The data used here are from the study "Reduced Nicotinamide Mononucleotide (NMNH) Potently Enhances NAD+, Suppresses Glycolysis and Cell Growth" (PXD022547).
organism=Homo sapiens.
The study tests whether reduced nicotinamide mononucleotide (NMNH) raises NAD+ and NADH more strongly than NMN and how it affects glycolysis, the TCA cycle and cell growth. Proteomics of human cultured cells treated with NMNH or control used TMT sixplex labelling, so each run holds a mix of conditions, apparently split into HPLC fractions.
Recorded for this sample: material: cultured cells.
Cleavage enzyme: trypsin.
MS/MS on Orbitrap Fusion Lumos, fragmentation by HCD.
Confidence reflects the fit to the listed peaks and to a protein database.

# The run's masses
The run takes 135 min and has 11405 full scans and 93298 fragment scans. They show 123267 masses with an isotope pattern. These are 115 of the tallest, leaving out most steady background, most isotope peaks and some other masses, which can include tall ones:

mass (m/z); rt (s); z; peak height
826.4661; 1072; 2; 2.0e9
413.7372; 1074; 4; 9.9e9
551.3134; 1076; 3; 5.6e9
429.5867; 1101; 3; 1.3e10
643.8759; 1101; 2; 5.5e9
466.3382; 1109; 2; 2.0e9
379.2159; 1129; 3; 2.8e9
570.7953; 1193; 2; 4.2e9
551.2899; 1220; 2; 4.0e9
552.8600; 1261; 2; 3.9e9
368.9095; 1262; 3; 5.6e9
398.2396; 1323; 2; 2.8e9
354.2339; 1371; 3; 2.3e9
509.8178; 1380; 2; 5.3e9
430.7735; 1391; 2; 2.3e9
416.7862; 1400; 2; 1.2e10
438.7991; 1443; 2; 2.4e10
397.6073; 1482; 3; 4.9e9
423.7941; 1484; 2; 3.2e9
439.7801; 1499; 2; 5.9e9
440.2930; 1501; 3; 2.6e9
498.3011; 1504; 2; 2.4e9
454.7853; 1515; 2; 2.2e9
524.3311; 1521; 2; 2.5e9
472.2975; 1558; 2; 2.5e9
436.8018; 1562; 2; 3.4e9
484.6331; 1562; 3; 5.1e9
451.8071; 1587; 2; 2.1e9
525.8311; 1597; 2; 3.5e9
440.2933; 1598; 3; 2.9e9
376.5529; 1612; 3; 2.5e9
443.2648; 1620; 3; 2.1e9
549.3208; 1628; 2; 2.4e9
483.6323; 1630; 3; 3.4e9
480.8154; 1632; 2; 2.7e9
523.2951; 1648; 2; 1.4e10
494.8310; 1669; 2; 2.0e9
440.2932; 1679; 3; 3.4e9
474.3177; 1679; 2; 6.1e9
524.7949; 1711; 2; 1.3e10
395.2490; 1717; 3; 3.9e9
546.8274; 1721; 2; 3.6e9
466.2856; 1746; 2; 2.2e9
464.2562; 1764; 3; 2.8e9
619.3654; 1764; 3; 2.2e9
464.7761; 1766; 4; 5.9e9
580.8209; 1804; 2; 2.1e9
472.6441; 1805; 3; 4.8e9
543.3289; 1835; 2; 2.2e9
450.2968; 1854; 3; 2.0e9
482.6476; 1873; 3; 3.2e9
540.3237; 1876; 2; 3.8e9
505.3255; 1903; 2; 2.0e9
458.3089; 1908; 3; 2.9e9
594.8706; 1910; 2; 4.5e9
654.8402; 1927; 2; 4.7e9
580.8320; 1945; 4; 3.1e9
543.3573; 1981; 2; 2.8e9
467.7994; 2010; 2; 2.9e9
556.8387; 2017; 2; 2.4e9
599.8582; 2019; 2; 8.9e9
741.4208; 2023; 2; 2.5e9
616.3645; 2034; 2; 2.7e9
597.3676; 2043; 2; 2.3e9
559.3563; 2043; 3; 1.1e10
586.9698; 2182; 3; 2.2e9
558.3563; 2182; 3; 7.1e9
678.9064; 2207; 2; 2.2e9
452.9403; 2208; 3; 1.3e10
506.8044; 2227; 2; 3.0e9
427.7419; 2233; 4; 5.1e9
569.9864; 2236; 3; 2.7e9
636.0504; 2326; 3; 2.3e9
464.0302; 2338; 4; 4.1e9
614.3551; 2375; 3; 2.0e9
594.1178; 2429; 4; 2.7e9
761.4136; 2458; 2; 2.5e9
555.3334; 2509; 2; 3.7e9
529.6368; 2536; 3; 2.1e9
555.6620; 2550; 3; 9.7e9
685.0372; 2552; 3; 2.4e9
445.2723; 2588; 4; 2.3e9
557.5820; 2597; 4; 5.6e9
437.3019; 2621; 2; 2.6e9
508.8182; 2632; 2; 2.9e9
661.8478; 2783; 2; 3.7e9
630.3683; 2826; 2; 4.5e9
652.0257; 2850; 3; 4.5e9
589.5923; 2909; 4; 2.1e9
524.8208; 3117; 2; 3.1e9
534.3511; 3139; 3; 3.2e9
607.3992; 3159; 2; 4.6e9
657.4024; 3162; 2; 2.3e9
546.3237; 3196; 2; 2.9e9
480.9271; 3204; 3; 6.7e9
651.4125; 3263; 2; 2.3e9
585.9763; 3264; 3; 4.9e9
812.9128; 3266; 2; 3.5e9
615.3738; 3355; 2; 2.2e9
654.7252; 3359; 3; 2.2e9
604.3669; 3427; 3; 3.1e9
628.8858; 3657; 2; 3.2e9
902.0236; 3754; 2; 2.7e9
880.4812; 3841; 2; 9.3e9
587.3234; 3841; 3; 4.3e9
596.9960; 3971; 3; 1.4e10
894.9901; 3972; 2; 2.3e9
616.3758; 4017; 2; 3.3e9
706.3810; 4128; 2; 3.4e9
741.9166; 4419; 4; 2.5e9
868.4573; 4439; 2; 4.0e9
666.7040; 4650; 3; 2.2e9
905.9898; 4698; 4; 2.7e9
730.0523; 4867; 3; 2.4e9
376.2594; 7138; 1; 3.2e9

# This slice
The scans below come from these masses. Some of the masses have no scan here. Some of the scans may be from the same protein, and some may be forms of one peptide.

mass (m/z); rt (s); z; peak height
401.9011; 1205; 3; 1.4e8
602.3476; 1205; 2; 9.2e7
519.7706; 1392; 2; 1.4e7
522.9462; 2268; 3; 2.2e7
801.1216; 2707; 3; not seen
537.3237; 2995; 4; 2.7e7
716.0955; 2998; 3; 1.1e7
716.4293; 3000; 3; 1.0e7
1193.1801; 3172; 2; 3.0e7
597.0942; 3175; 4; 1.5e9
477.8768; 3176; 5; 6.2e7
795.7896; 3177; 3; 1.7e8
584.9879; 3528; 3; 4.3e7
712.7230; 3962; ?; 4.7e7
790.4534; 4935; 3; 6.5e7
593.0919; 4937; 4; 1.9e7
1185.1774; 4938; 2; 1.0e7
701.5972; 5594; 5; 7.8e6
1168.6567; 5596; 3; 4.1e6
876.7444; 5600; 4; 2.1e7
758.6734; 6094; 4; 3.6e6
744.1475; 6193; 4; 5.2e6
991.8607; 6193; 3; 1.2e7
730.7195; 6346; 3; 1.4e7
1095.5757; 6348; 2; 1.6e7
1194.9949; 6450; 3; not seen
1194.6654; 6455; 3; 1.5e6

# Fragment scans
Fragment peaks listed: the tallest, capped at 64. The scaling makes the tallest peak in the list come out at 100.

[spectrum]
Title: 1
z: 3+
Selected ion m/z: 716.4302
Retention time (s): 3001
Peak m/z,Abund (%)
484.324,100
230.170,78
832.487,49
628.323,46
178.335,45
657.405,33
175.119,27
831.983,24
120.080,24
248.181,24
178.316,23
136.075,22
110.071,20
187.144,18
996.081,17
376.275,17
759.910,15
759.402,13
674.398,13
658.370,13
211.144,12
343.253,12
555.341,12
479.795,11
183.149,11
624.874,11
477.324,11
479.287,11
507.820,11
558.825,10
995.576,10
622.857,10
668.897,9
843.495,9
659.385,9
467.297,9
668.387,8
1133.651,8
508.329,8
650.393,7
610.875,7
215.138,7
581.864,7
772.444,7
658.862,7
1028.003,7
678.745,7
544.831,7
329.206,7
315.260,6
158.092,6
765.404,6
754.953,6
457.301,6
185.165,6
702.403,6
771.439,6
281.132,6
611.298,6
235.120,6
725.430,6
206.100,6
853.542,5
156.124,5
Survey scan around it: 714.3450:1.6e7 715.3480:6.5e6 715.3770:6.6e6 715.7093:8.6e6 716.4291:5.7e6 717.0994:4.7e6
Candidate: [TMT6plex]-LNAEK[TMT6plex]PHSIVDPLVR picked at isotope +1 (0.99)
Source protein: 1-phosphatidylinositol 4,5-bisphosphate phosphodiesterase delta-3 (PLCD3, Q8N3E9)
Interpreted peaks: 175.119 y1+, 484.324 y4+, 343.253 b1+, 457.301 b2+, 507.820 b5++, 624.874 b7++, 668.387 b8++, 831.983 b11++, 158.092 y1-NH3+, 467.297 y4-NH3+, 659.385 b8-H2O++, 315.260 a1+, 110.071 immonium H, 230.170 tag ion, 832.487 b11++ M+1

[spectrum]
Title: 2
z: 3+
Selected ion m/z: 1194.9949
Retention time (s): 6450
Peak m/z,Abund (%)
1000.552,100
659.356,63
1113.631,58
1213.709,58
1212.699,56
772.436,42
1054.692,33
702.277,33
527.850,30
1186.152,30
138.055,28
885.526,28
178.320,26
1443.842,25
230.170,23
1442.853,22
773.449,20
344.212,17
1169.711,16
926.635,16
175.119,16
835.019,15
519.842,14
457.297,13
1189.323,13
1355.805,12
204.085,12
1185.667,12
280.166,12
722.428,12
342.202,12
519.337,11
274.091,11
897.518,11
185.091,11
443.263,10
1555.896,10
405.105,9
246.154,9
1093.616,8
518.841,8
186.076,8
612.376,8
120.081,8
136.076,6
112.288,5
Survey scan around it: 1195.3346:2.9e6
Candidate: [TMT6plex]-NLSDLIDLVPSLC[Carbamidomethyl]EDLLSSVDQPLK[TMT6plex]IAR picked at isotope +1 (0.99)
Source protein: F-actin-capping protein subunit beta (CAPZB, P47756)
Interpreted peaks: 175.119 y1+, 246.154 y2+, 926.635 y6+, 1054.692 y7+, 527.850 y7++, 1169.711 y8+, 1355.805 y10+, 1442.853 y11+, 835.019 y13++, 1093.616 y17++, 1185.667 y19++, 344.212 b1+, 457.297 b2+, 659.356 b4+, 772.436 b5+, 885.526 b6+, 1000.552 b7+, 1113.631 b8+, 1212.699 b9+, 519.337 y7-NH3++, 185.091 int(PS), 342.202 int(DLI), 405.105 int(C[Carbamidomethyl]ED), 702.277 int(PSLC[Carbamidomethyl]ED), 230.170 tag ion, 519.842 y7-NH3++ M+1, 1213.709 b9+ M+1

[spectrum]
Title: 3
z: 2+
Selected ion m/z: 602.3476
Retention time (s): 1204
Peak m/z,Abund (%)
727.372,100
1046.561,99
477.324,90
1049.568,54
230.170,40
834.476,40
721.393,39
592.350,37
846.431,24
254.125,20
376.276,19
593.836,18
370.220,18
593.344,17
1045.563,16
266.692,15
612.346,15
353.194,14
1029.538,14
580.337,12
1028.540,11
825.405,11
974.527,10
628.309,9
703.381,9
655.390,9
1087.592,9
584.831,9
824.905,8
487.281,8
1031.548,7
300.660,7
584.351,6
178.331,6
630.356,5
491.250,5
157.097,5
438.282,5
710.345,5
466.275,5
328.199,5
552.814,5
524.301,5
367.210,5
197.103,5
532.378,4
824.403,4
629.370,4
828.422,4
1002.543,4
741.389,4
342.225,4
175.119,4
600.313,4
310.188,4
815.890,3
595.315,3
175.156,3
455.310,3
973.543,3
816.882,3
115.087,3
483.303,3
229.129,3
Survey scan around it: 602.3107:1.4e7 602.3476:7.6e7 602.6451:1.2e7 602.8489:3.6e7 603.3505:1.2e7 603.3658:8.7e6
Candidate: VGGRLEDTK[TMT6plex] (0.99)
Source protein: T-complex protein 1 subunit epsilon (CCT5, P48643)
Interpreted peaks: 376.276 y1+, 477.324 y2+, 592.350 y3+, 721.393 y4+, 834.476 y5+, 524.301 y7++, 552.814 y8++, 157.097 b2+, 370.220 b4+, 483.303 b5+, 612.346 b6+, 727.372 b7+, 828.422 b8+, 703.381 y4-H2O+, 973.543 y6-NH3+, 487.281 y6-NH3++, 1087.592 y8-NH3+, 353.194 b4-NH3+, 466.275 b5-NH3+, 595.315 b6-NH3+, 710.345 b7-NH3+, 342.225 a4+, 455.310 a5+, 584.351 a6+, 593.344 precursor-H2O++, 593.836 precursor-NH3++, 230.170 tag ion

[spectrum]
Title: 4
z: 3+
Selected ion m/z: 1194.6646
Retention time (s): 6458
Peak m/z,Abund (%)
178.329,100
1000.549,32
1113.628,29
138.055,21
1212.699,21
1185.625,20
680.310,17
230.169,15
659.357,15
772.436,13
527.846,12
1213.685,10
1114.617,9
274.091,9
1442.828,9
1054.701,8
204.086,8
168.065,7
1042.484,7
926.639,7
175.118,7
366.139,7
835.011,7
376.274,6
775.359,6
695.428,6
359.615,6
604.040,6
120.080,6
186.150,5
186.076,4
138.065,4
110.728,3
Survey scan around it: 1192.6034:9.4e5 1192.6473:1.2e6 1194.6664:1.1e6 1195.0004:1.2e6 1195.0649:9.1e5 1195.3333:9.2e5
Candidate: [TMT6plex]-NLSDLIDLVPSLC[Carbamidomethyl]EDLLSSVDQPLK[TMT6plex]IAR (0.90)
Source protein: F-actin-capping protein subunit beta (CAPZB, P47756)
Interpreted peaks: 175.118 y1+, 926.639 y6+, 1054.701 y7+, 527.846 y7++, 1442.828 y11+, 835.011 y13++, 1185.625 y19++, 659.357 b4+, 772.436 b5+, 1000.549 b7+, 1113.628 b8+, 1212.699 b9+, 230.169 tag ion

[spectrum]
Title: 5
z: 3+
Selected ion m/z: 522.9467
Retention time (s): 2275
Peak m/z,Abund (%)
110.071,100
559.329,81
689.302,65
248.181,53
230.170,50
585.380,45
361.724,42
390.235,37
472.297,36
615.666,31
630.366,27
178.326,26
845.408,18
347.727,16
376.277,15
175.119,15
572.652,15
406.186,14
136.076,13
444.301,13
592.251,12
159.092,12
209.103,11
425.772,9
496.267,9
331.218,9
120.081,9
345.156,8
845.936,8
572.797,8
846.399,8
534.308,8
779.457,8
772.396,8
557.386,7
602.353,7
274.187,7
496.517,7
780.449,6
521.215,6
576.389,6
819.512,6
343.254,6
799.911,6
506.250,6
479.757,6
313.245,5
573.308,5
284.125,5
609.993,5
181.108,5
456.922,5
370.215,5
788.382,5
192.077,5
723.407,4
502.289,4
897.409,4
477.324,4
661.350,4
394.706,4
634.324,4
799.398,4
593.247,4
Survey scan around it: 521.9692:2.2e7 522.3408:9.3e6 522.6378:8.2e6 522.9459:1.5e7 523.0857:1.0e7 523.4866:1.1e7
Candidate: [TMT6plex]-IEIHGVPADC[Carbamidomethyl]AR (0.99)
Source protein: 1-phosphatidylinositol 4,5-bisphosphate phosphodiesterase delta-3 (PLCD3, Q8N3E9)
Interpreted peaks: 175.119 y1+, 406.186 y3+, 521.215 y4+, 592.251 y5+, 689.302 y6+, 345.156 y6++, 343.254 b1+, 472.297 b2+, 585.380 b3+, 361.724 b4++, 779.457 b5+, 390.235 b5++, 444.301 a2+, 557.386 a3+, 284.125 int(PAD), 110.071 immonium H, 230.170 tag ion

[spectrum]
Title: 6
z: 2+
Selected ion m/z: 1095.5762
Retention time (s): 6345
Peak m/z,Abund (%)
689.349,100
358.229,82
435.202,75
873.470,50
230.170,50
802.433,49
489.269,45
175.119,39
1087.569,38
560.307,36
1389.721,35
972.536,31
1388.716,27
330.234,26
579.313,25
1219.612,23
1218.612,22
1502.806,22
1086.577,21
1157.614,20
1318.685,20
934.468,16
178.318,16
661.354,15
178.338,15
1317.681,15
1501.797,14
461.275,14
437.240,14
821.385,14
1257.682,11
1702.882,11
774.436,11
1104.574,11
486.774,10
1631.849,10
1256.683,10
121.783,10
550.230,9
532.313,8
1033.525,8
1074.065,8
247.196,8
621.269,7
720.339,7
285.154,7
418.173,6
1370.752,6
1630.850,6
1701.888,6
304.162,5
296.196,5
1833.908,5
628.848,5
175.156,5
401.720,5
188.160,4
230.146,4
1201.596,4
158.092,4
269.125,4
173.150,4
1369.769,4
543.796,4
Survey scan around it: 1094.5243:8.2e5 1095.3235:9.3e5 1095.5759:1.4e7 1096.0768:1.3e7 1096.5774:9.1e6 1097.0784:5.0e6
Candidate: [TMT6plex]-QMAEIAVNAVLTVADMER (0.99)
Source protein: T-complex protein 1 subunit epsilon (CCT5, P48643)
Interpreted peaks: 175.119 y1+, 304.162 y2+, 435.202 y3+, 550.230 y4+, 621.269 y5+, 720.339 y6+, 821.385 y7+, 934.468 y8+, 1033.525 y9+, 1104.574 y10+, 1218.612 y11+, 1317.681 y12+, 1388.716 y13+, 1501.797 y14+, 1630.850 y15+, 1701.888 y16+, 358.229 b1+, 489.269 b2+, 560.307 b3+, 689.349 b4+, 802.433 b5+, 873.470 b6+, 972.536 b7+, 1086.577 b8+, 1157.614 b9+, 1256.683 b10+, 1369.769 b11+, 158.092 y1-NH3+, 418.173 y3-NH3+, 1201.596 y11-NH3+, 330.234 a1+, 461.275 a2+, 532.313 a3+, 661.354 a4+, 774.436 a5+, 285.154 int(AVN), 230.170 tag ion, 1219.612 y11+ M+1, 1257.682 b10+ M+1, 1318.685 y12+ M+1, 1389.721 y13+ M+1, 1502.806 y14+ M+1, 1631.849 y15+ M+1, 1702.882 y16+ M+1

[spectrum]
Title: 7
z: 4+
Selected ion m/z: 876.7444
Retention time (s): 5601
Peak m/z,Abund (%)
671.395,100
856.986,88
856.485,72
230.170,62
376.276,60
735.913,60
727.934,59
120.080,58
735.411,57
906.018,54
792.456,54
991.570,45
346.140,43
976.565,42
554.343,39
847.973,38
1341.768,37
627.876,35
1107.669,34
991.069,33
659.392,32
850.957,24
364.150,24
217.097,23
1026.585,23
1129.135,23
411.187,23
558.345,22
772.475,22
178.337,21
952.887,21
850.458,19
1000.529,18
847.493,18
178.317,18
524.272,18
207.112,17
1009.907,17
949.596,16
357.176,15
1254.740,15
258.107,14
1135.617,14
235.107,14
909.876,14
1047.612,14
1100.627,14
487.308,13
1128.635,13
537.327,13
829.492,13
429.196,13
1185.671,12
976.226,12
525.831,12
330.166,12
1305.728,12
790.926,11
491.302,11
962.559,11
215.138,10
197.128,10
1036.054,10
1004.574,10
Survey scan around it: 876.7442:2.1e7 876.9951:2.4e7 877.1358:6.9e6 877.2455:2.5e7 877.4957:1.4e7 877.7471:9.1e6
Candidate: FSELTAEK[TMT6plex]LGFAGLVQEISFGTTK[TMT6plex]DK[TMT6plex] (0.99)
Source protein: T-complex protein 1 subunit epsilon (CCT5, P48643)
Interpreted peaks: 376.276 y1+, 491.302 y2+, 525.831 y5++, 1107.669 y6+, 554.343 y6++, 1254.740 y7+, 627.876 y7++, 1341.768 y8+, 671.395 y8++, 727.934 y9++, 792.456 y10++, 856.485 y11++, 906.018 y12++, 962.559 y13++, 991.069 y14++, 1026.585 y15++, 1128.635 y17++, 976.226 y21+++, 1009.907 y22+++, 1047.612 y23+++, 235.107 b2+, 364.150 b3+, 1135.617 b8+, 1305.728 b10+, 790.926 b13++, 847.973 y11-NH3++, 217.097 b2-H2O+, 346.140 b3-H2O+, 207.112 a2+, 197.128 int(LT-H2O), 215.138 int(LT), 258.107 int(QE), 330.166 int(SEL), 357.176 int(VQE), 487.308 int(EK[TMT6plex]), 558.345 int(AEK[TMT6plex]), 659.392 int(TAEK[TMT6plex]), 120.080 immonium F, 230.170 tag ion, 856.986 y11++ M+1, 976.565 y21+++ M+1, 991.570 y14++ M+1, 1129.135 y17++ M+1

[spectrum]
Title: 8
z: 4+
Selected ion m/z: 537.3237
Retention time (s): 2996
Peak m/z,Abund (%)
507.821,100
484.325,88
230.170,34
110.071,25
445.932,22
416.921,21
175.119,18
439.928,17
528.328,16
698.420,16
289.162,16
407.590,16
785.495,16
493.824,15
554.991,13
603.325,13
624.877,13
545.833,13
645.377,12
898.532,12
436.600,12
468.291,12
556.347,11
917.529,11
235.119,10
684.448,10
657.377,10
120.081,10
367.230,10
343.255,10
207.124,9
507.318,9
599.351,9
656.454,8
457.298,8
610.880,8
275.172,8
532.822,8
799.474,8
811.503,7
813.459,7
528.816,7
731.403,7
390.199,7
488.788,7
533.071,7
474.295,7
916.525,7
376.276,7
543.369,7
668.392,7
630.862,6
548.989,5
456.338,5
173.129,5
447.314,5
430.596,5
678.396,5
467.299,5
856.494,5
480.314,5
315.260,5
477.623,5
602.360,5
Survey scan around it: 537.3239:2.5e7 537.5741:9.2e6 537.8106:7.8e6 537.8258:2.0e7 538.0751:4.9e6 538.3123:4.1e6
Candidate: [TMT6plex]-LNAEK[TMT6plex]PHSIVDPLVR (0.99)
Source protein: 1-phosphatidylinositol 4,5-bisphosphate phosphodiesterase delta-3 (PLCD3, Q8N3E9)
Interpreted peaks: 175.119 y1+, 484.325 y4+, 599.351 y5+, 698.420 y6+, 811.503 y7+, 898.532 y8+, 343.255 b1+, 457.298 b2+, 657.377 b4+, 507.821 b5++, 556.347 b6++, 624.877 b7++, 416.921 b7+++, 668.392 b8++, 445.932 b8+++, 554.991 b11+++, 467.299 y4-NH3+, 315.260 a1+, 532.822 precursor-H2O++++, 533.071 precursor-NH3++++, 207.124 int(PH-CO), 235.119 int(PH), 110.071 immonium H, 230.170 tag ion

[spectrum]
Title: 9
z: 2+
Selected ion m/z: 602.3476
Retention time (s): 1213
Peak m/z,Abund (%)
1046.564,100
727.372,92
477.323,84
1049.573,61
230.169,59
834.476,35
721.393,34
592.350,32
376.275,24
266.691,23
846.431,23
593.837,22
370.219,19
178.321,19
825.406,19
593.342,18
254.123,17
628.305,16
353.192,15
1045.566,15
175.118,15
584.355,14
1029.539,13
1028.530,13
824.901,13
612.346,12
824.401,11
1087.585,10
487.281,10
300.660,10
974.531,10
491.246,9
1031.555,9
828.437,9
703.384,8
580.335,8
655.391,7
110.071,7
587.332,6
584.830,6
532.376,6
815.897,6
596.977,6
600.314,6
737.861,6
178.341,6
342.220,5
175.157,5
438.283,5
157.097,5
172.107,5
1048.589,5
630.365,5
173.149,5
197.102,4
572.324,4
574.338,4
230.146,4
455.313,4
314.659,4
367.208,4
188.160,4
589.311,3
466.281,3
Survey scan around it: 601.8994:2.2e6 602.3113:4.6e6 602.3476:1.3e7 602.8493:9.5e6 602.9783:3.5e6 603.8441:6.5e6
The same precursor as scan 3 and at about the same time. Shared peaks include scan 3's b4+, b6+, b7+, y1+, y2+, y3+, y4+ and y5+.
Candidate: VGGRLEDTK[TMT6plex] (0.99)
Source protein: T-complex protein 1 subunit epsilon (CCT5, P48643)
Interpreted peaks: 376.275 y1+, 477.323 y2+, 592.350 y3+, 721.393 y4+, 834.476 y5+, 157.097 b2+, 370.219 b4+, 612.346 b6+, 727.372 b7+, 574.338 y3-H2O+, 703.384 y4-H2O+, 487.281 y6-NH3++, 1087.585 y8-NH3+, 353.192 b4-NH3+, 466.281 b5-NH3+, 584.355 a6+, 593.342 precursor-H2O++, 593.837 precursor-NH3++, 230.169 tag ion

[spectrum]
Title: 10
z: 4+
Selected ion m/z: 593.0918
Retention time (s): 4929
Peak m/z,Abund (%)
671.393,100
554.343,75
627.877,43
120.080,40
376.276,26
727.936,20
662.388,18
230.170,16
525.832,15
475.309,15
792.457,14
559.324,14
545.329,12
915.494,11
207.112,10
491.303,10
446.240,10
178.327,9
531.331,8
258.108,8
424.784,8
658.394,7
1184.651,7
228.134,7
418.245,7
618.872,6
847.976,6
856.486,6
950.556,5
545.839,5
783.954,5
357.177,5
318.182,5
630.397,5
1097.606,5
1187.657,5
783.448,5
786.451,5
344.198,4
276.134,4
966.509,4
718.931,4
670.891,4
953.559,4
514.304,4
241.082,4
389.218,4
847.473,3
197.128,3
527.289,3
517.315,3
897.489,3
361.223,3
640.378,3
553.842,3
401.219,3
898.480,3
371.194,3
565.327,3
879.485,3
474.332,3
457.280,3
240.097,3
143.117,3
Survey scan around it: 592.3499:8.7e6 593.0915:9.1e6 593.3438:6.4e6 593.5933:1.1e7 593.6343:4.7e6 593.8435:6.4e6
Relative to scan 7, this peptide measures about 1134.61 Da lighter. Shared peaks include that scan's y2+, y5++, y6++, y7++, y8++, y9++, y10++ and y11++.
Candidate: LGFAGLVQEISFGTTK[TMT6plex]DK[TMT6plex] (0.99)
Source protein: T-complex protein 1 subunit epsilon (CCT5, P48643)
Interpreted peaks: 376.276 y1+, 491.303 y2+, 424.784 y3++, 475.309 y4++, 525.832 y5++, 554.343 y6++, 627.877 y7++, 671.393 y8++, 727.936 y9++, 792.457 y10++, 856.486 y11++, 318.182 b3+, 389.218 b4+, 446.240 b5+, 559.324 b6+, 658.394 b7+, 786.451 b8+, 915.494 b9+, 517.315 y5-NH3++, 618.872 y7-H2O++, 662.388 y8-H2O++, 718.931 y9-H2O++, 783.448 y10-H2O++, 847.473 y11-H2O++, 847.976 y11-NH3++, 953.559 y13-H2O++, 640.378 b7-H2O+, 897.489 b9-H2O+, 1097.606 b11-H2O+, 143.117 a2+, 361.223 a4+, 418.245 a5+, 531.331 a6+, 630.397 a7+, 228.134 int(VQ), 240.097 int(QE-H2O), 258.108 int(QE), 276.134 int(GFA), 357.177 int(VQE), 371.194 int(QEI), 120.080 immonium F, 230.170 tag ion, 783.954 y10-H2O++ M+1

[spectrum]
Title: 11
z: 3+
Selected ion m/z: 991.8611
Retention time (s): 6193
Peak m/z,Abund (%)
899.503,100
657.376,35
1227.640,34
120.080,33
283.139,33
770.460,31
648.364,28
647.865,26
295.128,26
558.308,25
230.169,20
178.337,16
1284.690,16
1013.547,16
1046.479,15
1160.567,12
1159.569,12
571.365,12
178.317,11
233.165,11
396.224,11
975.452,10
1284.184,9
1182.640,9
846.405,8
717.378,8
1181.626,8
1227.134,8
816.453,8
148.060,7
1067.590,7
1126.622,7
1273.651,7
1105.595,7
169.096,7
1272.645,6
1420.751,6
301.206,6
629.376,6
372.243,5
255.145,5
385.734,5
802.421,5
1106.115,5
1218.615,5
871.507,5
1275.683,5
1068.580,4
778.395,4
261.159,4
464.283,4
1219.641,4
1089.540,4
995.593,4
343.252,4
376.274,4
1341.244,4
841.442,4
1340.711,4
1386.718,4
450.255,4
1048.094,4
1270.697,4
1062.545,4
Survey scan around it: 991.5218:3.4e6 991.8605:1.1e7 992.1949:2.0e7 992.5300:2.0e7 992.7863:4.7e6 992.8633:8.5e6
Candidate: [TMT6plex]-AAGEVLEPANLLAEEK[TMT6plex]DEDLLFE (0.99)
Source protein: V-type proton ATPase subunit D (ATP6V1D, Q9Y5K8)
Interpreted peaks: 148.060 y1+, 295.128 y2+, 301.206 b1+, 372.243 b2+, 558.308 b4+, 657.376 b5+, 770.460 b6+, 899.503 b7+, 1067.590 b9+, 1181.626 b10+, 1227.134 b19++, 1219.641 y8-H2O+, 1218.615 b19-NH3++, 629.376 a5+, 871.507 a7+, 283.139 int(PAN), 396.224 int(PANL), 120.080 immonium F, 230.169 tag ion
Probably co-isolated: [TMT6plex]-ILDVNDNIPVVENK[TMT6plex]VLEGMVEENQVNVEVTR (4+), giving 571.365 b3+, 816.453 y7+, 1013.547 b7+, 1126.622 b8+

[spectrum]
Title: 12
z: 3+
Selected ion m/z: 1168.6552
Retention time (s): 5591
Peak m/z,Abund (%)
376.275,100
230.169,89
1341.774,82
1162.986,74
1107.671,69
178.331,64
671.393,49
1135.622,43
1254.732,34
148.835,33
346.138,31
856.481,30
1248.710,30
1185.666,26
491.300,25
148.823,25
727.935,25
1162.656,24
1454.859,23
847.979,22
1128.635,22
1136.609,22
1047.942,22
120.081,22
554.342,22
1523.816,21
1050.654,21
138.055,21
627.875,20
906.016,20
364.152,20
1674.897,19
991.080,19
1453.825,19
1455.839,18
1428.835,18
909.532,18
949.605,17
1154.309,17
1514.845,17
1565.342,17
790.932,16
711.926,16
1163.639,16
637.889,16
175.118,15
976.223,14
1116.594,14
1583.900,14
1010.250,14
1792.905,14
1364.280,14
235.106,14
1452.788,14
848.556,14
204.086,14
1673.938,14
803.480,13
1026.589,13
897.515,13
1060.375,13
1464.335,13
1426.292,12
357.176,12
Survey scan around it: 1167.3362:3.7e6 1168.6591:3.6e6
Same neutral mass as scan 7, at another charge and at about the same time. Shared peaks include scan 7's y8+, y8++, y9++, y11++, y12++, y14++, y15++ and y17++.
Candidate: FSELTAEK[TMT6plex]LGFAGLVQEISFGTTK[TMT6plex]DK[TMT6plex] (0.99)
Source protein: T-complex protein 1 subunit epsilon (CCT5, P48643)
Interpreted peaks: 376.275 y1+, 491.300 y2+, 848.556 y3+, 949.605 y4+, 1050.654 y5+, 1107.671 y6+, 554.342 y6++, 1254.732 y7+, 627.875 y7++, 1341.774 y8+, 671.393 y8++, 1454.859 y9+, 727.935 y9++, 1583.900 y10+, 856.481 y11++, 906.016 y12++, 991.080 y14++, 1026.589 y15++, 1128.635 y17++, 235.106 b2+, 364.152 b3+, 1135.622 b8+, 1248.710 b9+, 1452.788 b11+, 1523.816 b12+, 790.932 b13++, 847.979 y11-NH3++, 897.515 y12-NH3++, 346.138 b3-H2O+, 1116.594 b19-H2O++, 1162.656 precursor-H2O+++, 1162.986 precursor-NH3+++, 357.176 int(VQE), 120.081 immonium F, 230.169 tag ion

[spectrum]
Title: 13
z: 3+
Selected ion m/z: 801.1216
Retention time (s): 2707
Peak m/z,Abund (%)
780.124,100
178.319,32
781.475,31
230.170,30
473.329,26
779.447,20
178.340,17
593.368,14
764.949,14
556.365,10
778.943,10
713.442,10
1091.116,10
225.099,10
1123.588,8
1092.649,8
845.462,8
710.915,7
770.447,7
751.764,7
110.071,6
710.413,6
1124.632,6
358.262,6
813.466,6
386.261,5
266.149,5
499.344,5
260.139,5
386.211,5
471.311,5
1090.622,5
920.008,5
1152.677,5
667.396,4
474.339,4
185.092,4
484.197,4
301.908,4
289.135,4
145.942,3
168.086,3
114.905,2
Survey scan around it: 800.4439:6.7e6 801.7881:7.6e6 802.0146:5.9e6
Candidate: [TMT6plex]-GVIVDK[TMT6plex]DFSHPQM[Oxidation]PK[TMT6plex] (0.99)
Source protein: T-complex protein 1 subunit epsilon (CCT5, P48643)
Interpreted peaks: 473.329 y2+, 845.462 y5+, 386.261 b2+, 499.344 b3+, 713.442 b5+, 593.368 b7++, 710.413 b9++, 778.943 b10++, 556.365 y3-CH4SO+, 781.475 y5-CH4SO+, 770.447 b10-NH3++, 358.262 a2+, 110.071 immonium H, 230.170 tag ion, 710.915 b9++ M+1

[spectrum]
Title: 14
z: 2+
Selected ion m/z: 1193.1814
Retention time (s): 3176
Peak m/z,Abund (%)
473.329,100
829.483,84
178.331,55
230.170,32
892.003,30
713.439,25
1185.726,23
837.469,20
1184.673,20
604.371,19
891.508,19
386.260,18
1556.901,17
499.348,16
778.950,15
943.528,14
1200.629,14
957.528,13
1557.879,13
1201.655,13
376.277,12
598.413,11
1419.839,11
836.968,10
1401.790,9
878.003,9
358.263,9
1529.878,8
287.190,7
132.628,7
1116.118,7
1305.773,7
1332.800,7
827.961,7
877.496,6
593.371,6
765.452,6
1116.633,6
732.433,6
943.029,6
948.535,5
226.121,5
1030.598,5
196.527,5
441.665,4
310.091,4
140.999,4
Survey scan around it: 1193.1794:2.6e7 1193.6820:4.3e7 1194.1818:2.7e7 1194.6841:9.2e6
Compared with scan 13, this peptide measures about 15.99 Da lighter. Recurring here: that scan's b2+, b3+, b5+, b7++, b10++ and y2+. Moved by the same mass: scan 13's y5+ to 829.483.
Candidate: [TMT6plex]-GVIVDK[TMT6plex]DFSHPQMPK[TMT6plex] (0.99)
Source protein: T-complex protein 1 subunit epsilon (CCT5, P48643)
Interpreted peaks: 376.277 y1+, 473.329 y2+, 604.371 y3+, 732.433 y4+, 829.483 y5+, 1200.629 y8+, 836.968 y10++, 287.190 b1+, 386.260 b2+, 499.348 b3+, 598.413 b4+, 713.439 b5+, 1185.726 b7+, 593.371 b7++, 1332.800 b8+, 1419.839 b9+, 1556.901 b10+, 778.950 b10++, 891.508 b12++, 827.961 y10-H2O++, 358.263 a2+, 1184.673 precursor-NH3++, 226.121 int(PQ), 230.170 tag ion, 892.003 b12++ M+1

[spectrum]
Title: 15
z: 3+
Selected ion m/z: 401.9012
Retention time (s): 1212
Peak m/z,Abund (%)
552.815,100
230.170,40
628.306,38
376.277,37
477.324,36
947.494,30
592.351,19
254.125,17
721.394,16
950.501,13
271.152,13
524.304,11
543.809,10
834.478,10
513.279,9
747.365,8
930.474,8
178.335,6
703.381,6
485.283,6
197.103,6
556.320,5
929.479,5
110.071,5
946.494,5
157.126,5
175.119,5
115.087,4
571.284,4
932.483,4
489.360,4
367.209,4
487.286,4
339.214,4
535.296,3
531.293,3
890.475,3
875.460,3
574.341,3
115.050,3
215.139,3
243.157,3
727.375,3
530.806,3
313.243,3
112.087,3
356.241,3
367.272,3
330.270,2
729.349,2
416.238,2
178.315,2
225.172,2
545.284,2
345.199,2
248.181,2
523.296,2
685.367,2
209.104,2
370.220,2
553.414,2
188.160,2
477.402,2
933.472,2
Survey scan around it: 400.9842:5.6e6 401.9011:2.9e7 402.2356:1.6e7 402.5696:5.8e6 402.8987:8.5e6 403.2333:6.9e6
Same neutral mass as scan 3, in a different charge state and at about the same time. The peaks in common include that scan's b7+, y1+, y2+, y3+, y4+, y5+, y7++ and y8++.
Candidate: VGGRLEDTK[TMT6plex] (0.99)
Source protein: T-complex protein 1 subunit epsilon (CCT5, P48643)
Interpreted peaks: 376.277 y1+, 477.324 y2+, 592.351 y3+, 721.394 y4+, 834.478 y5+, 524.304 y7++, 552.815 y8++, 370.220 b4+, 727.375 b7+, 574.341 y3-H2O+, 703.381 y4-H2O+, 543.809 y8-H2O++, 115.050 int(GG), 271.152 int(GGR), 112.087 immonium R-NH3, 230.170 tag ion

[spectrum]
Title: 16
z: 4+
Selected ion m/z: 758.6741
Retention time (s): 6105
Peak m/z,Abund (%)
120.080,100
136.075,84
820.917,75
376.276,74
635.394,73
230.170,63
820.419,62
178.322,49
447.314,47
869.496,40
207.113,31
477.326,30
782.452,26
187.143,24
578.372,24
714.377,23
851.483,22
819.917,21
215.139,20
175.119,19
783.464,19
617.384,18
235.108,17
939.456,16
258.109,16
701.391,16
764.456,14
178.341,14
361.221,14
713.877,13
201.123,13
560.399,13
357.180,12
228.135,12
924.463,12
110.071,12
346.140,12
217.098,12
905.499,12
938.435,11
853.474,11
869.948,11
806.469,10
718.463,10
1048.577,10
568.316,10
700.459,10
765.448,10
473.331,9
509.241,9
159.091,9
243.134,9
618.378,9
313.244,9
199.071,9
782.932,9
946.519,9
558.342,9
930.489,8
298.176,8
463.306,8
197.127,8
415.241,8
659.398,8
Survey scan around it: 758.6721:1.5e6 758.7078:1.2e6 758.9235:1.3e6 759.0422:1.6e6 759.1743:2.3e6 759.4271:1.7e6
Relative to scan 12, the neutral mass is about 472.28 Da lighter. Shared peaks include that scan's b2+ and y1+. Shifted by that mass: scan 12's y4+ to 477.326 (y2+ here), y5+ to 578.372 (y3+ here), y6+ to 635.394 (y4+ here), y8+ to 869.496 (y6+ here).
Candidate: FSELTAEK[TMT6plex]LGFAGLVQEISFGTTK[TMT6plex] (0.90)
Source protein: T-complex protein 1 subunit epsilon (CCT5, P48643)
Interpreted peaks: 376.276 y1+, 477.326 y2+, 578.372 y3+, 635.394 y4+, 869.496 y6+, 235.108 b2+, 568.316 b8++, 617.384 y4-H2O+, 764.456 y5-H2O+, 851.483 y6-H2O+, 217.098 b2-H2O+, 346.140 b3-H2O+, 207.113 a2+, 357.180 int(VQE), 558.342 int(AEK[TMT6plex]), 659.398 int(TAEK[TMT6plex]), 120.080 immonium F, 230.170 tag ion

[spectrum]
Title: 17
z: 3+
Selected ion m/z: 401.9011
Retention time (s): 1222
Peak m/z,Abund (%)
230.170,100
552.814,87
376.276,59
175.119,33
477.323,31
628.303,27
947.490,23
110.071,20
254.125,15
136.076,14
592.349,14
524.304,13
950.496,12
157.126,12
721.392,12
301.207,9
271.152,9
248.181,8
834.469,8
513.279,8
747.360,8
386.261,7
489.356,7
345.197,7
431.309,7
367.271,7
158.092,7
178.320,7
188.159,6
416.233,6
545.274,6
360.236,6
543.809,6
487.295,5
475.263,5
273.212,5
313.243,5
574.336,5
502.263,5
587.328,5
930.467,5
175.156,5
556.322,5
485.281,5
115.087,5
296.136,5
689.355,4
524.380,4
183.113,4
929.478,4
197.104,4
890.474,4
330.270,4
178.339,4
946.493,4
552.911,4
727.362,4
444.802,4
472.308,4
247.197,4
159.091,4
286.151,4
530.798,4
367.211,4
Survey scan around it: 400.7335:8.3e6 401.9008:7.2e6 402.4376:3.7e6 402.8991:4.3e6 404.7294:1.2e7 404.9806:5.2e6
The same precursor as scan 15 and at about the same time. Recurring here: that scan's y1+, y2+, y3+, y4+, y5+, y7++ and y8++.
Candidate: VGGRLEDTK[TMT6plex] (0.99)
Source protein: T-complex protein 1 subunit epsilon (CCT5, P48643)
Interpreted peaks: 376.276 y1+, 477.323 y2+, 592.349 y3+, 721.392 y4+, 834.469 y5+, 524.304 y7++, 552.814 y8++, 574.336 y3-H2O+, 543.809 y8-H2O++, 271.152 int(GGR), 230.170 tag ion

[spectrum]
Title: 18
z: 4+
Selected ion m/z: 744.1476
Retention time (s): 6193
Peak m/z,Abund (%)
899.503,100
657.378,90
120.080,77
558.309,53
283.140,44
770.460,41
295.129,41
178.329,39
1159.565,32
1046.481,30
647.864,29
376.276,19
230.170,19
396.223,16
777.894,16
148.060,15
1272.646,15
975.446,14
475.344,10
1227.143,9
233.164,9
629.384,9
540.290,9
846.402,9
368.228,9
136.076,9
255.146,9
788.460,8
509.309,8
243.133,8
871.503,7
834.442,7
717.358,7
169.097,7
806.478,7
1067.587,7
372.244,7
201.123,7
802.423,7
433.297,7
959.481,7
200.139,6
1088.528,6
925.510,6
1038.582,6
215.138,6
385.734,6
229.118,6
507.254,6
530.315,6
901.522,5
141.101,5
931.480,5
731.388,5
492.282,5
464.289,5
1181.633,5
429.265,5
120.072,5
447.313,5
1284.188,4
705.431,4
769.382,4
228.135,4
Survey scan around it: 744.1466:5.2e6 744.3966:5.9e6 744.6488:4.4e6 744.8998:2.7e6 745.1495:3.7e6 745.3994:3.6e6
Same neutral mass as scan 11, in a different charge state and at about the same time. The peaks in common include scan 11's b5+, b6+, b7+, b9+, b10+, b19++, y1+ and y2+.
Candidate: [TMT6plex]-AAGEVLEPANLLAEEK[TMT6plex]DEDLLFE (0.99)
Source protein: V-type proton ATPase subunit D (ATP6V1D, Q9Y5K8)
Interpreted peaks: 148.060 y1+, 295.129 y2+, 372.244 b2+, 429.265 b3+, 558.309 b4+, 657.378 b5+, 770.460 b6+, 899.503 b7+, 1067.587 b9+, 1181.633 b10+, 1227.143 b19++, 1038.582 b16-H2O++, 530.315 a4+, 629.384 a5+, 871.503 a7+, 141.101 int(PA-CO), 169.097 int(PA), 200.139 int(NL-CO), 201.123 int(EV-CO), 215.138 int(LE-CO), 228.135 int(NL), 229.118 int(EV), 243.133 int(LE), 283.140 int(PAN), 396.223 int(PANL), 509.309 int(PANLL), 717.358 int(K[TMT6plex]DED), 120.080 immonium F, 230.170 tag ion

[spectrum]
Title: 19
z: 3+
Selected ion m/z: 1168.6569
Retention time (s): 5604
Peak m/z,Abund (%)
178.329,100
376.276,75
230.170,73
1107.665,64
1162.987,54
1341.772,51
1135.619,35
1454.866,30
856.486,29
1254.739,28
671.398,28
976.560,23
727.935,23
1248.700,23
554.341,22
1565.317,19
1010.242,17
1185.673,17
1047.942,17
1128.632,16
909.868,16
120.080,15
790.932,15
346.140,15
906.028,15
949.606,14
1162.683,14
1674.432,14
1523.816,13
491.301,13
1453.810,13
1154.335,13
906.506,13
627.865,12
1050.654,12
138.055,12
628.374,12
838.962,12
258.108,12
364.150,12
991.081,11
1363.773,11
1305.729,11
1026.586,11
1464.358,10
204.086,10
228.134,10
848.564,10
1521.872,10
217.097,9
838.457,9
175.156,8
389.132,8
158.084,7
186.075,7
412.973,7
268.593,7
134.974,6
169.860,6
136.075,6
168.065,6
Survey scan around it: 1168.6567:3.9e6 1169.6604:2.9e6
Same neutral mass as scan 7, at another charge and at about the same time. Recurring here: scan 7's y8+, y8++, y9++, y11++, y12++, y14++, y15++ and y17++.
Candidate: FSELTAEK[TMT6plex]LGFAGLVQEISFGTTK[TMT6plex]DK[TMT6plex] (0.99)
Source protein: T-complex protein 1 subunit epsilon (CCT5, P48643)
Interpreted peaks: 376.276 y1+, 491.301 y2+, 848.564 y3+, 949.606 y4+, 1050.654 y5+, 1107.665 y6+, 554.341 y6++, 1254.739 y7+, 627.865 y7++, 1341.772 y8+, 671.398 y8++, 1454.866 y9+, 727.935 y9++, 856.486 y11++, 906.028 y12++, 991.081 y14++, 1026.586 y15++, 1128.632 y17++, 364.150 b3+, 1135.619 b8+, 1248.700 b9+, 1305.729 b10+, 1523.816 b12+, 790.932 b13++, 217.097 b2-H2O+, 346.140 b3-H2O+, 838.457 b14-H2O++, 838.962 b14-NH3++, 1162.987 precursor-NH3+++, 228.134 int(VQ), 258.108 int(QE), 120.080 immonium F, 230.170 tag ion

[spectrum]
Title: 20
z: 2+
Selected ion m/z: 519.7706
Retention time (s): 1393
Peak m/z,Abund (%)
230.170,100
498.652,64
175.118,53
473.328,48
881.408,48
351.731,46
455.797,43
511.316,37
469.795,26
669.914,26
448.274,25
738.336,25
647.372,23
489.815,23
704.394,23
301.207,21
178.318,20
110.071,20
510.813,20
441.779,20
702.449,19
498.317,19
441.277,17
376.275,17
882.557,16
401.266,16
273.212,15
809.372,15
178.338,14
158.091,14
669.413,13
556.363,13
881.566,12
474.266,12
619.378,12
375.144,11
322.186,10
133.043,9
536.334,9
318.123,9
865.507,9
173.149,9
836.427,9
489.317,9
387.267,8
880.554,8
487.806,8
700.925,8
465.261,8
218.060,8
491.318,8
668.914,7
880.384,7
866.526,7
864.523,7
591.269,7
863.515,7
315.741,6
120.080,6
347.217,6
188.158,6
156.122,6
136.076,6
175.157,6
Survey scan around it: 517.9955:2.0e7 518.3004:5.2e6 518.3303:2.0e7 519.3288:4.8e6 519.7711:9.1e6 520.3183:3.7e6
Candidate: [TMT6plex]-AFAQGC[Carbamidomethyl]R (0.65)
Source protein: 1-phosphatidylinositol 4,5-bisphosphate phosphodiesterase delta-3 (PLCD3, Q8N3E9), if the peptide is right
Interpreted peaks: 175.118 y1+, 591.269 y5+, 738.336 y6+, 301.207 b1+, 448.274 b2+, 647.372 b4+, 704.394 b5+, 158.091 y1-NH3+, 318.123 y2-NH3+, 375.144 y3-NH3+, 273.212 a1+, 491.318 a3+, 619.378 a4+, 120.080 immonium F, 133.043 immonium C(cam), 230.170 tag ion

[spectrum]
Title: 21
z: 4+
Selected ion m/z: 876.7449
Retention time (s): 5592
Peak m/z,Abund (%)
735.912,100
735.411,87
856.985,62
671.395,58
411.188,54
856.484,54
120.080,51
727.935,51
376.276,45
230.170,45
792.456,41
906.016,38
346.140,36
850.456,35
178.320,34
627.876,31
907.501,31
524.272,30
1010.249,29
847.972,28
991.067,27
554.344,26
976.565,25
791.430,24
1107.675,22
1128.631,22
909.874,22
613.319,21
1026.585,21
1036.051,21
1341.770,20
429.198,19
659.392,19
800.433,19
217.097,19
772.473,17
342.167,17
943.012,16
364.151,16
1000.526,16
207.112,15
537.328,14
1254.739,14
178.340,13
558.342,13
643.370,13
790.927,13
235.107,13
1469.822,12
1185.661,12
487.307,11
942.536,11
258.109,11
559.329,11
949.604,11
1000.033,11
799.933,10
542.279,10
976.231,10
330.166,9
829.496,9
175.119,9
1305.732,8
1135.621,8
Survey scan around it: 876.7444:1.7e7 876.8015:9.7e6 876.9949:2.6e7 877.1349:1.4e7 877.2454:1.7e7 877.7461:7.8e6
Same neutral mass as scan 19, at another charge and at about the same time. Shared peaks include that scan's y8+, y8++, y9++, y11++, y12++, y14++, y15++ and y17++.
Candidate: FSELTAEK[TMT6plex]LGFAGLVQEISFGTTK[TMT6plex]DK[TMT6plex] (0.99)
Source protein: T-complex protein 1 subunit epsilon (CCT5, P48643)
Interpreted peaks: 376.276 y1+, 949.604 y4+, 1107.675 y6+, 554.344 y6++, 1254.739 y7+, 627.876 y7++, 1341.770 y8+, 671.395 y8++, 727.935 y9++, 792.456 y10++, 856.484 y11++, 906.016 y12++, 991.067 y14++, 1026.585 y15++, 1128.631 y17++, 976.231 y21+++, 235.107 b2+, 364.151 b3+, 1135.621 b8+, 1305.732 b10+, 790.927 b13++, 847.972 y11-NH3++, 217.097 b2-H2O+, 346.140 b3-H2O+, 207.112 a2+, 258.109 int(QE), 330.166 int(SEL), 487.307 int(EK[TMT6plex]), 558.342 int(AEK[TMT6plex]), 659.392 int(TAEK[TMT6plex]), 120.080 immonium F, 230.170 tag ion, 791.430 b13++ M+1, 856.985 y11++ M+1, 976.565 y21+++ M+1

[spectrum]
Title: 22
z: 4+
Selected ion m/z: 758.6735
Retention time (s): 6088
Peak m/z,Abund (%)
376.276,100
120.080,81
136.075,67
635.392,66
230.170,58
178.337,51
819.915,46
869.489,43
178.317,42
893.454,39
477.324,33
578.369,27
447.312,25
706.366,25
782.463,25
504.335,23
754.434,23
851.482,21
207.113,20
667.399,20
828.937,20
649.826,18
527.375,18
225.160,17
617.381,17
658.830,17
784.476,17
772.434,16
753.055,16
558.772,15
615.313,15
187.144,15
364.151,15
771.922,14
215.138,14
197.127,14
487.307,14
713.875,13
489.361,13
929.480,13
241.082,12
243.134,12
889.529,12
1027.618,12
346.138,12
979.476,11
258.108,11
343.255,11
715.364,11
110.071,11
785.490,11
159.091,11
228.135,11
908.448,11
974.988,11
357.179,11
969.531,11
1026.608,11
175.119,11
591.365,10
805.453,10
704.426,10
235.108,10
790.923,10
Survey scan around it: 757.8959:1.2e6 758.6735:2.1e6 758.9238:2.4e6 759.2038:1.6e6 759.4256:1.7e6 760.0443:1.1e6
Same precursor as scan 16 and at about the same time. Shared peaks include scan 16's b2+, y1+, y2+, y3+, y4+ and y6+.
Candidate: FSELTAEK[TMT6plex]LGFAGLVQEISFGTTK[TMT6plex] (0.90)
Source protein: T-complex protein 1 subunit epsilon (CCT5, P48643)
Interpreted peaks: 376.276 y1+, 477.324 y2+, 578.369 y3+, 635.392 y4+, 782.463 y5+, 869.489 y6+, 235.108 b2+, 364.151 b3+, 790.923 b13++, 617.381 y4-H2O+, 851.482 y6-H2O+, 346.138 b3-H2O+, 207.113 a2+, 357.179 int(VQE), 120.080 immonium F, 230.170 tag ion

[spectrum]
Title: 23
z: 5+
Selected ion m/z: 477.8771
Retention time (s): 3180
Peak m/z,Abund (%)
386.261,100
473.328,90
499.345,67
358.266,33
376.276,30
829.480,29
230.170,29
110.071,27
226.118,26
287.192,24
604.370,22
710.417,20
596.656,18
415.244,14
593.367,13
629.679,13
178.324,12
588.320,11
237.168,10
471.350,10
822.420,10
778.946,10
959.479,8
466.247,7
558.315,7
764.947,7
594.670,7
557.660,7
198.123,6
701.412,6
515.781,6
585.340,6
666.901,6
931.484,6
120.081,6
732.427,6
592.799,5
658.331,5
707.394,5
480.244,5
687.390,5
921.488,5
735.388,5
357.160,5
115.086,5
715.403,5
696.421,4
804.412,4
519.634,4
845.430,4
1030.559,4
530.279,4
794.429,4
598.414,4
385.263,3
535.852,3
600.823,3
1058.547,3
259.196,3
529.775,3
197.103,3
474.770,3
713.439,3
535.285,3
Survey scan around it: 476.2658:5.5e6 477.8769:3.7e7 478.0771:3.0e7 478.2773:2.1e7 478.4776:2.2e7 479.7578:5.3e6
Same neutral mass as scan 14, in a different charge state and at about the same time. The peaks in common include that scan's b5+, b7++, b10++, y1+, y2+, y3+, y4+ and y5+.
Candidate: [TMT6plex]-GVIVDK[TMT6plex]DFSHPQMPK[TMT6plex] (0.99)
Source protein: T-complex protein 1 subunit epsilon (CCT5, P48643)
Interpreted peaks: 376.276 y1+, 473.328 y2+, 237.168 y2++, 604.370 y3+, 732.427 y4+, 829.480 y5+, 415.244 y5++, 600.823 y8++, 658.331 y9++, 558.315 y10+++, 596.656 y11+++, 629.679 y12+++, 287.192 b1+, 386.261 b2+, 499.345 b3+, 598.414 b4+, 713.439 b5+, 535.852 b6++, 593.367 b7++, 666.901 b8++, 710.417 b9++, 778.946 b10++, 519.634 b10+++, 594.670 b12+++, 715.403 y4-NH3+, 701.412 b9-H2O++, 259.196 a1+, 358.266 a2+, 471.350 a3+, 198.123 int(PQ-CO), 226.118 int(PQ), 357.160 int(PQM), 588.320 int(DK[TMT6plex]D), 687.390 int(VDK[TMT6plex]D), 707.394 int(K[TMT6plex]DFS), 735.388 int(DK[TMT6plex]DF), 110.071 immonium H, 120.081 immonium F, 230.170 tag ion

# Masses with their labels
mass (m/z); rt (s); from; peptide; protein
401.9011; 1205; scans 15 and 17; VGGRLEDTK[TMT6plex]; CCT5
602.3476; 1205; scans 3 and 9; VGGRLEDTK[TMT6plex]; CCT5
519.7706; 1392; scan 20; [TMT6plex]-AFAQGC[Carbamidomethyl]R (uncertain); PLCD3, if the peptide is right
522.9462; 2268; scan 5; [TMT6plex]-IEIHGVPADC[Carbamidomethyl]AR; PLCD3
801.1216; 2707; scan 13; [TMT6plex]-GVIVDK[TMT6plex]DFSHPQM[Oxidation]PK[TMT6plex]; CCT5
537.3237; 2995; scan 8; [TMT6plex]-LNAEK[TMT6plex]PHSIVDPLVR; PLCD3
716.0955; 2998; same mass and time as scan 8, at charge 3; [TMT6plex]-LNAEK[TMT6plex]PHSIVDPLVR; PLCD3
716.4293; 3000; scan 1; [TMT6plex]-LNAEK[TMT6plex]PHSIVDPLVR picked at isotope +1; PLCD3
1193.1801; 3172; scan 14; [TMT6plex]-GVIVDK[TMT6plex]DFSHPQMPK[TMT6plex]; CCT5
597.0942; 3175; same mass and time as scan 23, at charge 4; [TMT6plex]-GVIVDK[TMT6plex]DFSHPQMPK[TMT6plex]; CCT5
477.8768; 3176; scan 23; [TMT6plex]-GVIVDK[TMT6plex]DFSHPQMPK[TMT6plex]; CCT5
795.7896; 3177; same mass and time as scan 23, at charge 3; [TMT6plex]-GVIVDK[TMT6plex]DFSHPQMPK[TMT6plex]; CCT5
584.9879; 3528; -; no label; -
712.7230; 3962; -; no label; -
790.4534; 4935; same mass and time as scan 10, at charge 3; LGFAGLVQEISFGTTK[TMT6plex]DK[TMT6plex]; CCT5
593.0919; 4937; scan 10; LGFAGLVQEISFGTTK[TMT6plex]DK[TMT6plex]; CCT5
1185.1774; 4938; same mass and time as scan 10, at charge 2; LGFAGLVQEISFGTTK[TMT6plex]DK[TMT6plex]; CCT5
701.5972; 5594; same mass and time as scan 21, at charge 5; FSELTAEK[TMT6plex]LGFAGLVQEISFGTTK[TMT6plex]DK[TMT6plex]; CCT5
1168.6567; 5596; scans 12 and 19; FSELTAEK[TMT6plex]LGFAGLVQEISFGTTK[TMT6plex]DK[TMT6plex]; CCT5
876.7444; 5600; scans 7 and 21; FSELTAEK[TMT6plex]LGFAGLVQEISFGTTK[TMT6plex]DK[TMT6plex]; CCT5
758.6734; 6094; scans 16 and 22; FSELTAEK[TMT6plex]LGFAGLVQEISFGTTK[TMT6plex]; CCT5
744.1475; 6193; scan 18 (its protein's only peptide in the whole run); [TMT6plex]-AAGEVLEPANLLAEEK[TMT6plex]DEDLLFE; ATP6V1D (rests on one peptide)
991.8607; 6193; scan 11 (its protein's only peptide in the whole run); [TMT6plex]-AAGEVLEPANLLAEEK[TMT6plex]DEDLLFE; ATP6V1D (rests on one peptide)
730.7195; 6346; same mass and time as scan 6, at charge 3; [TMT6plex]-QMAEIAVNAVLTVADMER; CCT5
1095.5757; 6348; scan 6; [TMT6plex]-QMAEIAVNAVLTVADMER; CCT5
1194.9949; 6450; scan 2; [TMT6plex]-NLSDLIDLVPSLC[Carbamidomethyl]EDLLSSVDQPLK[TMT6plex]IAR picked at isotope +1; CAPZB
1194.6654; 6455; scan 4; [TMT6plex]-NLSDLIDLVPSLC[Carbamidomethyl]EDLLSSVDQPLK[TMT6plex]IAR; CAPZB

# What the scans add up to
- Scans 1, 5 and 8: 2 peptides of 1-phosphatidylinositol 4,5-bisphosphate phosphodiesterase delta-3 (PLCD3, Q8N3E9). These scans cover residues 675-701 of its 789 residues. Scan 20 may belong here too.
- Scans 3, 6, 7, 9, 10, 12, 13, 14, 15, 16, 17, 19, 21, 22 and 23: 6 peptides of T-complex protein 1 subunit epsilon (CCT5, P48643). These scans cover residues 184-201, 215-223, 227-241 and 345-370 of its 541 residues.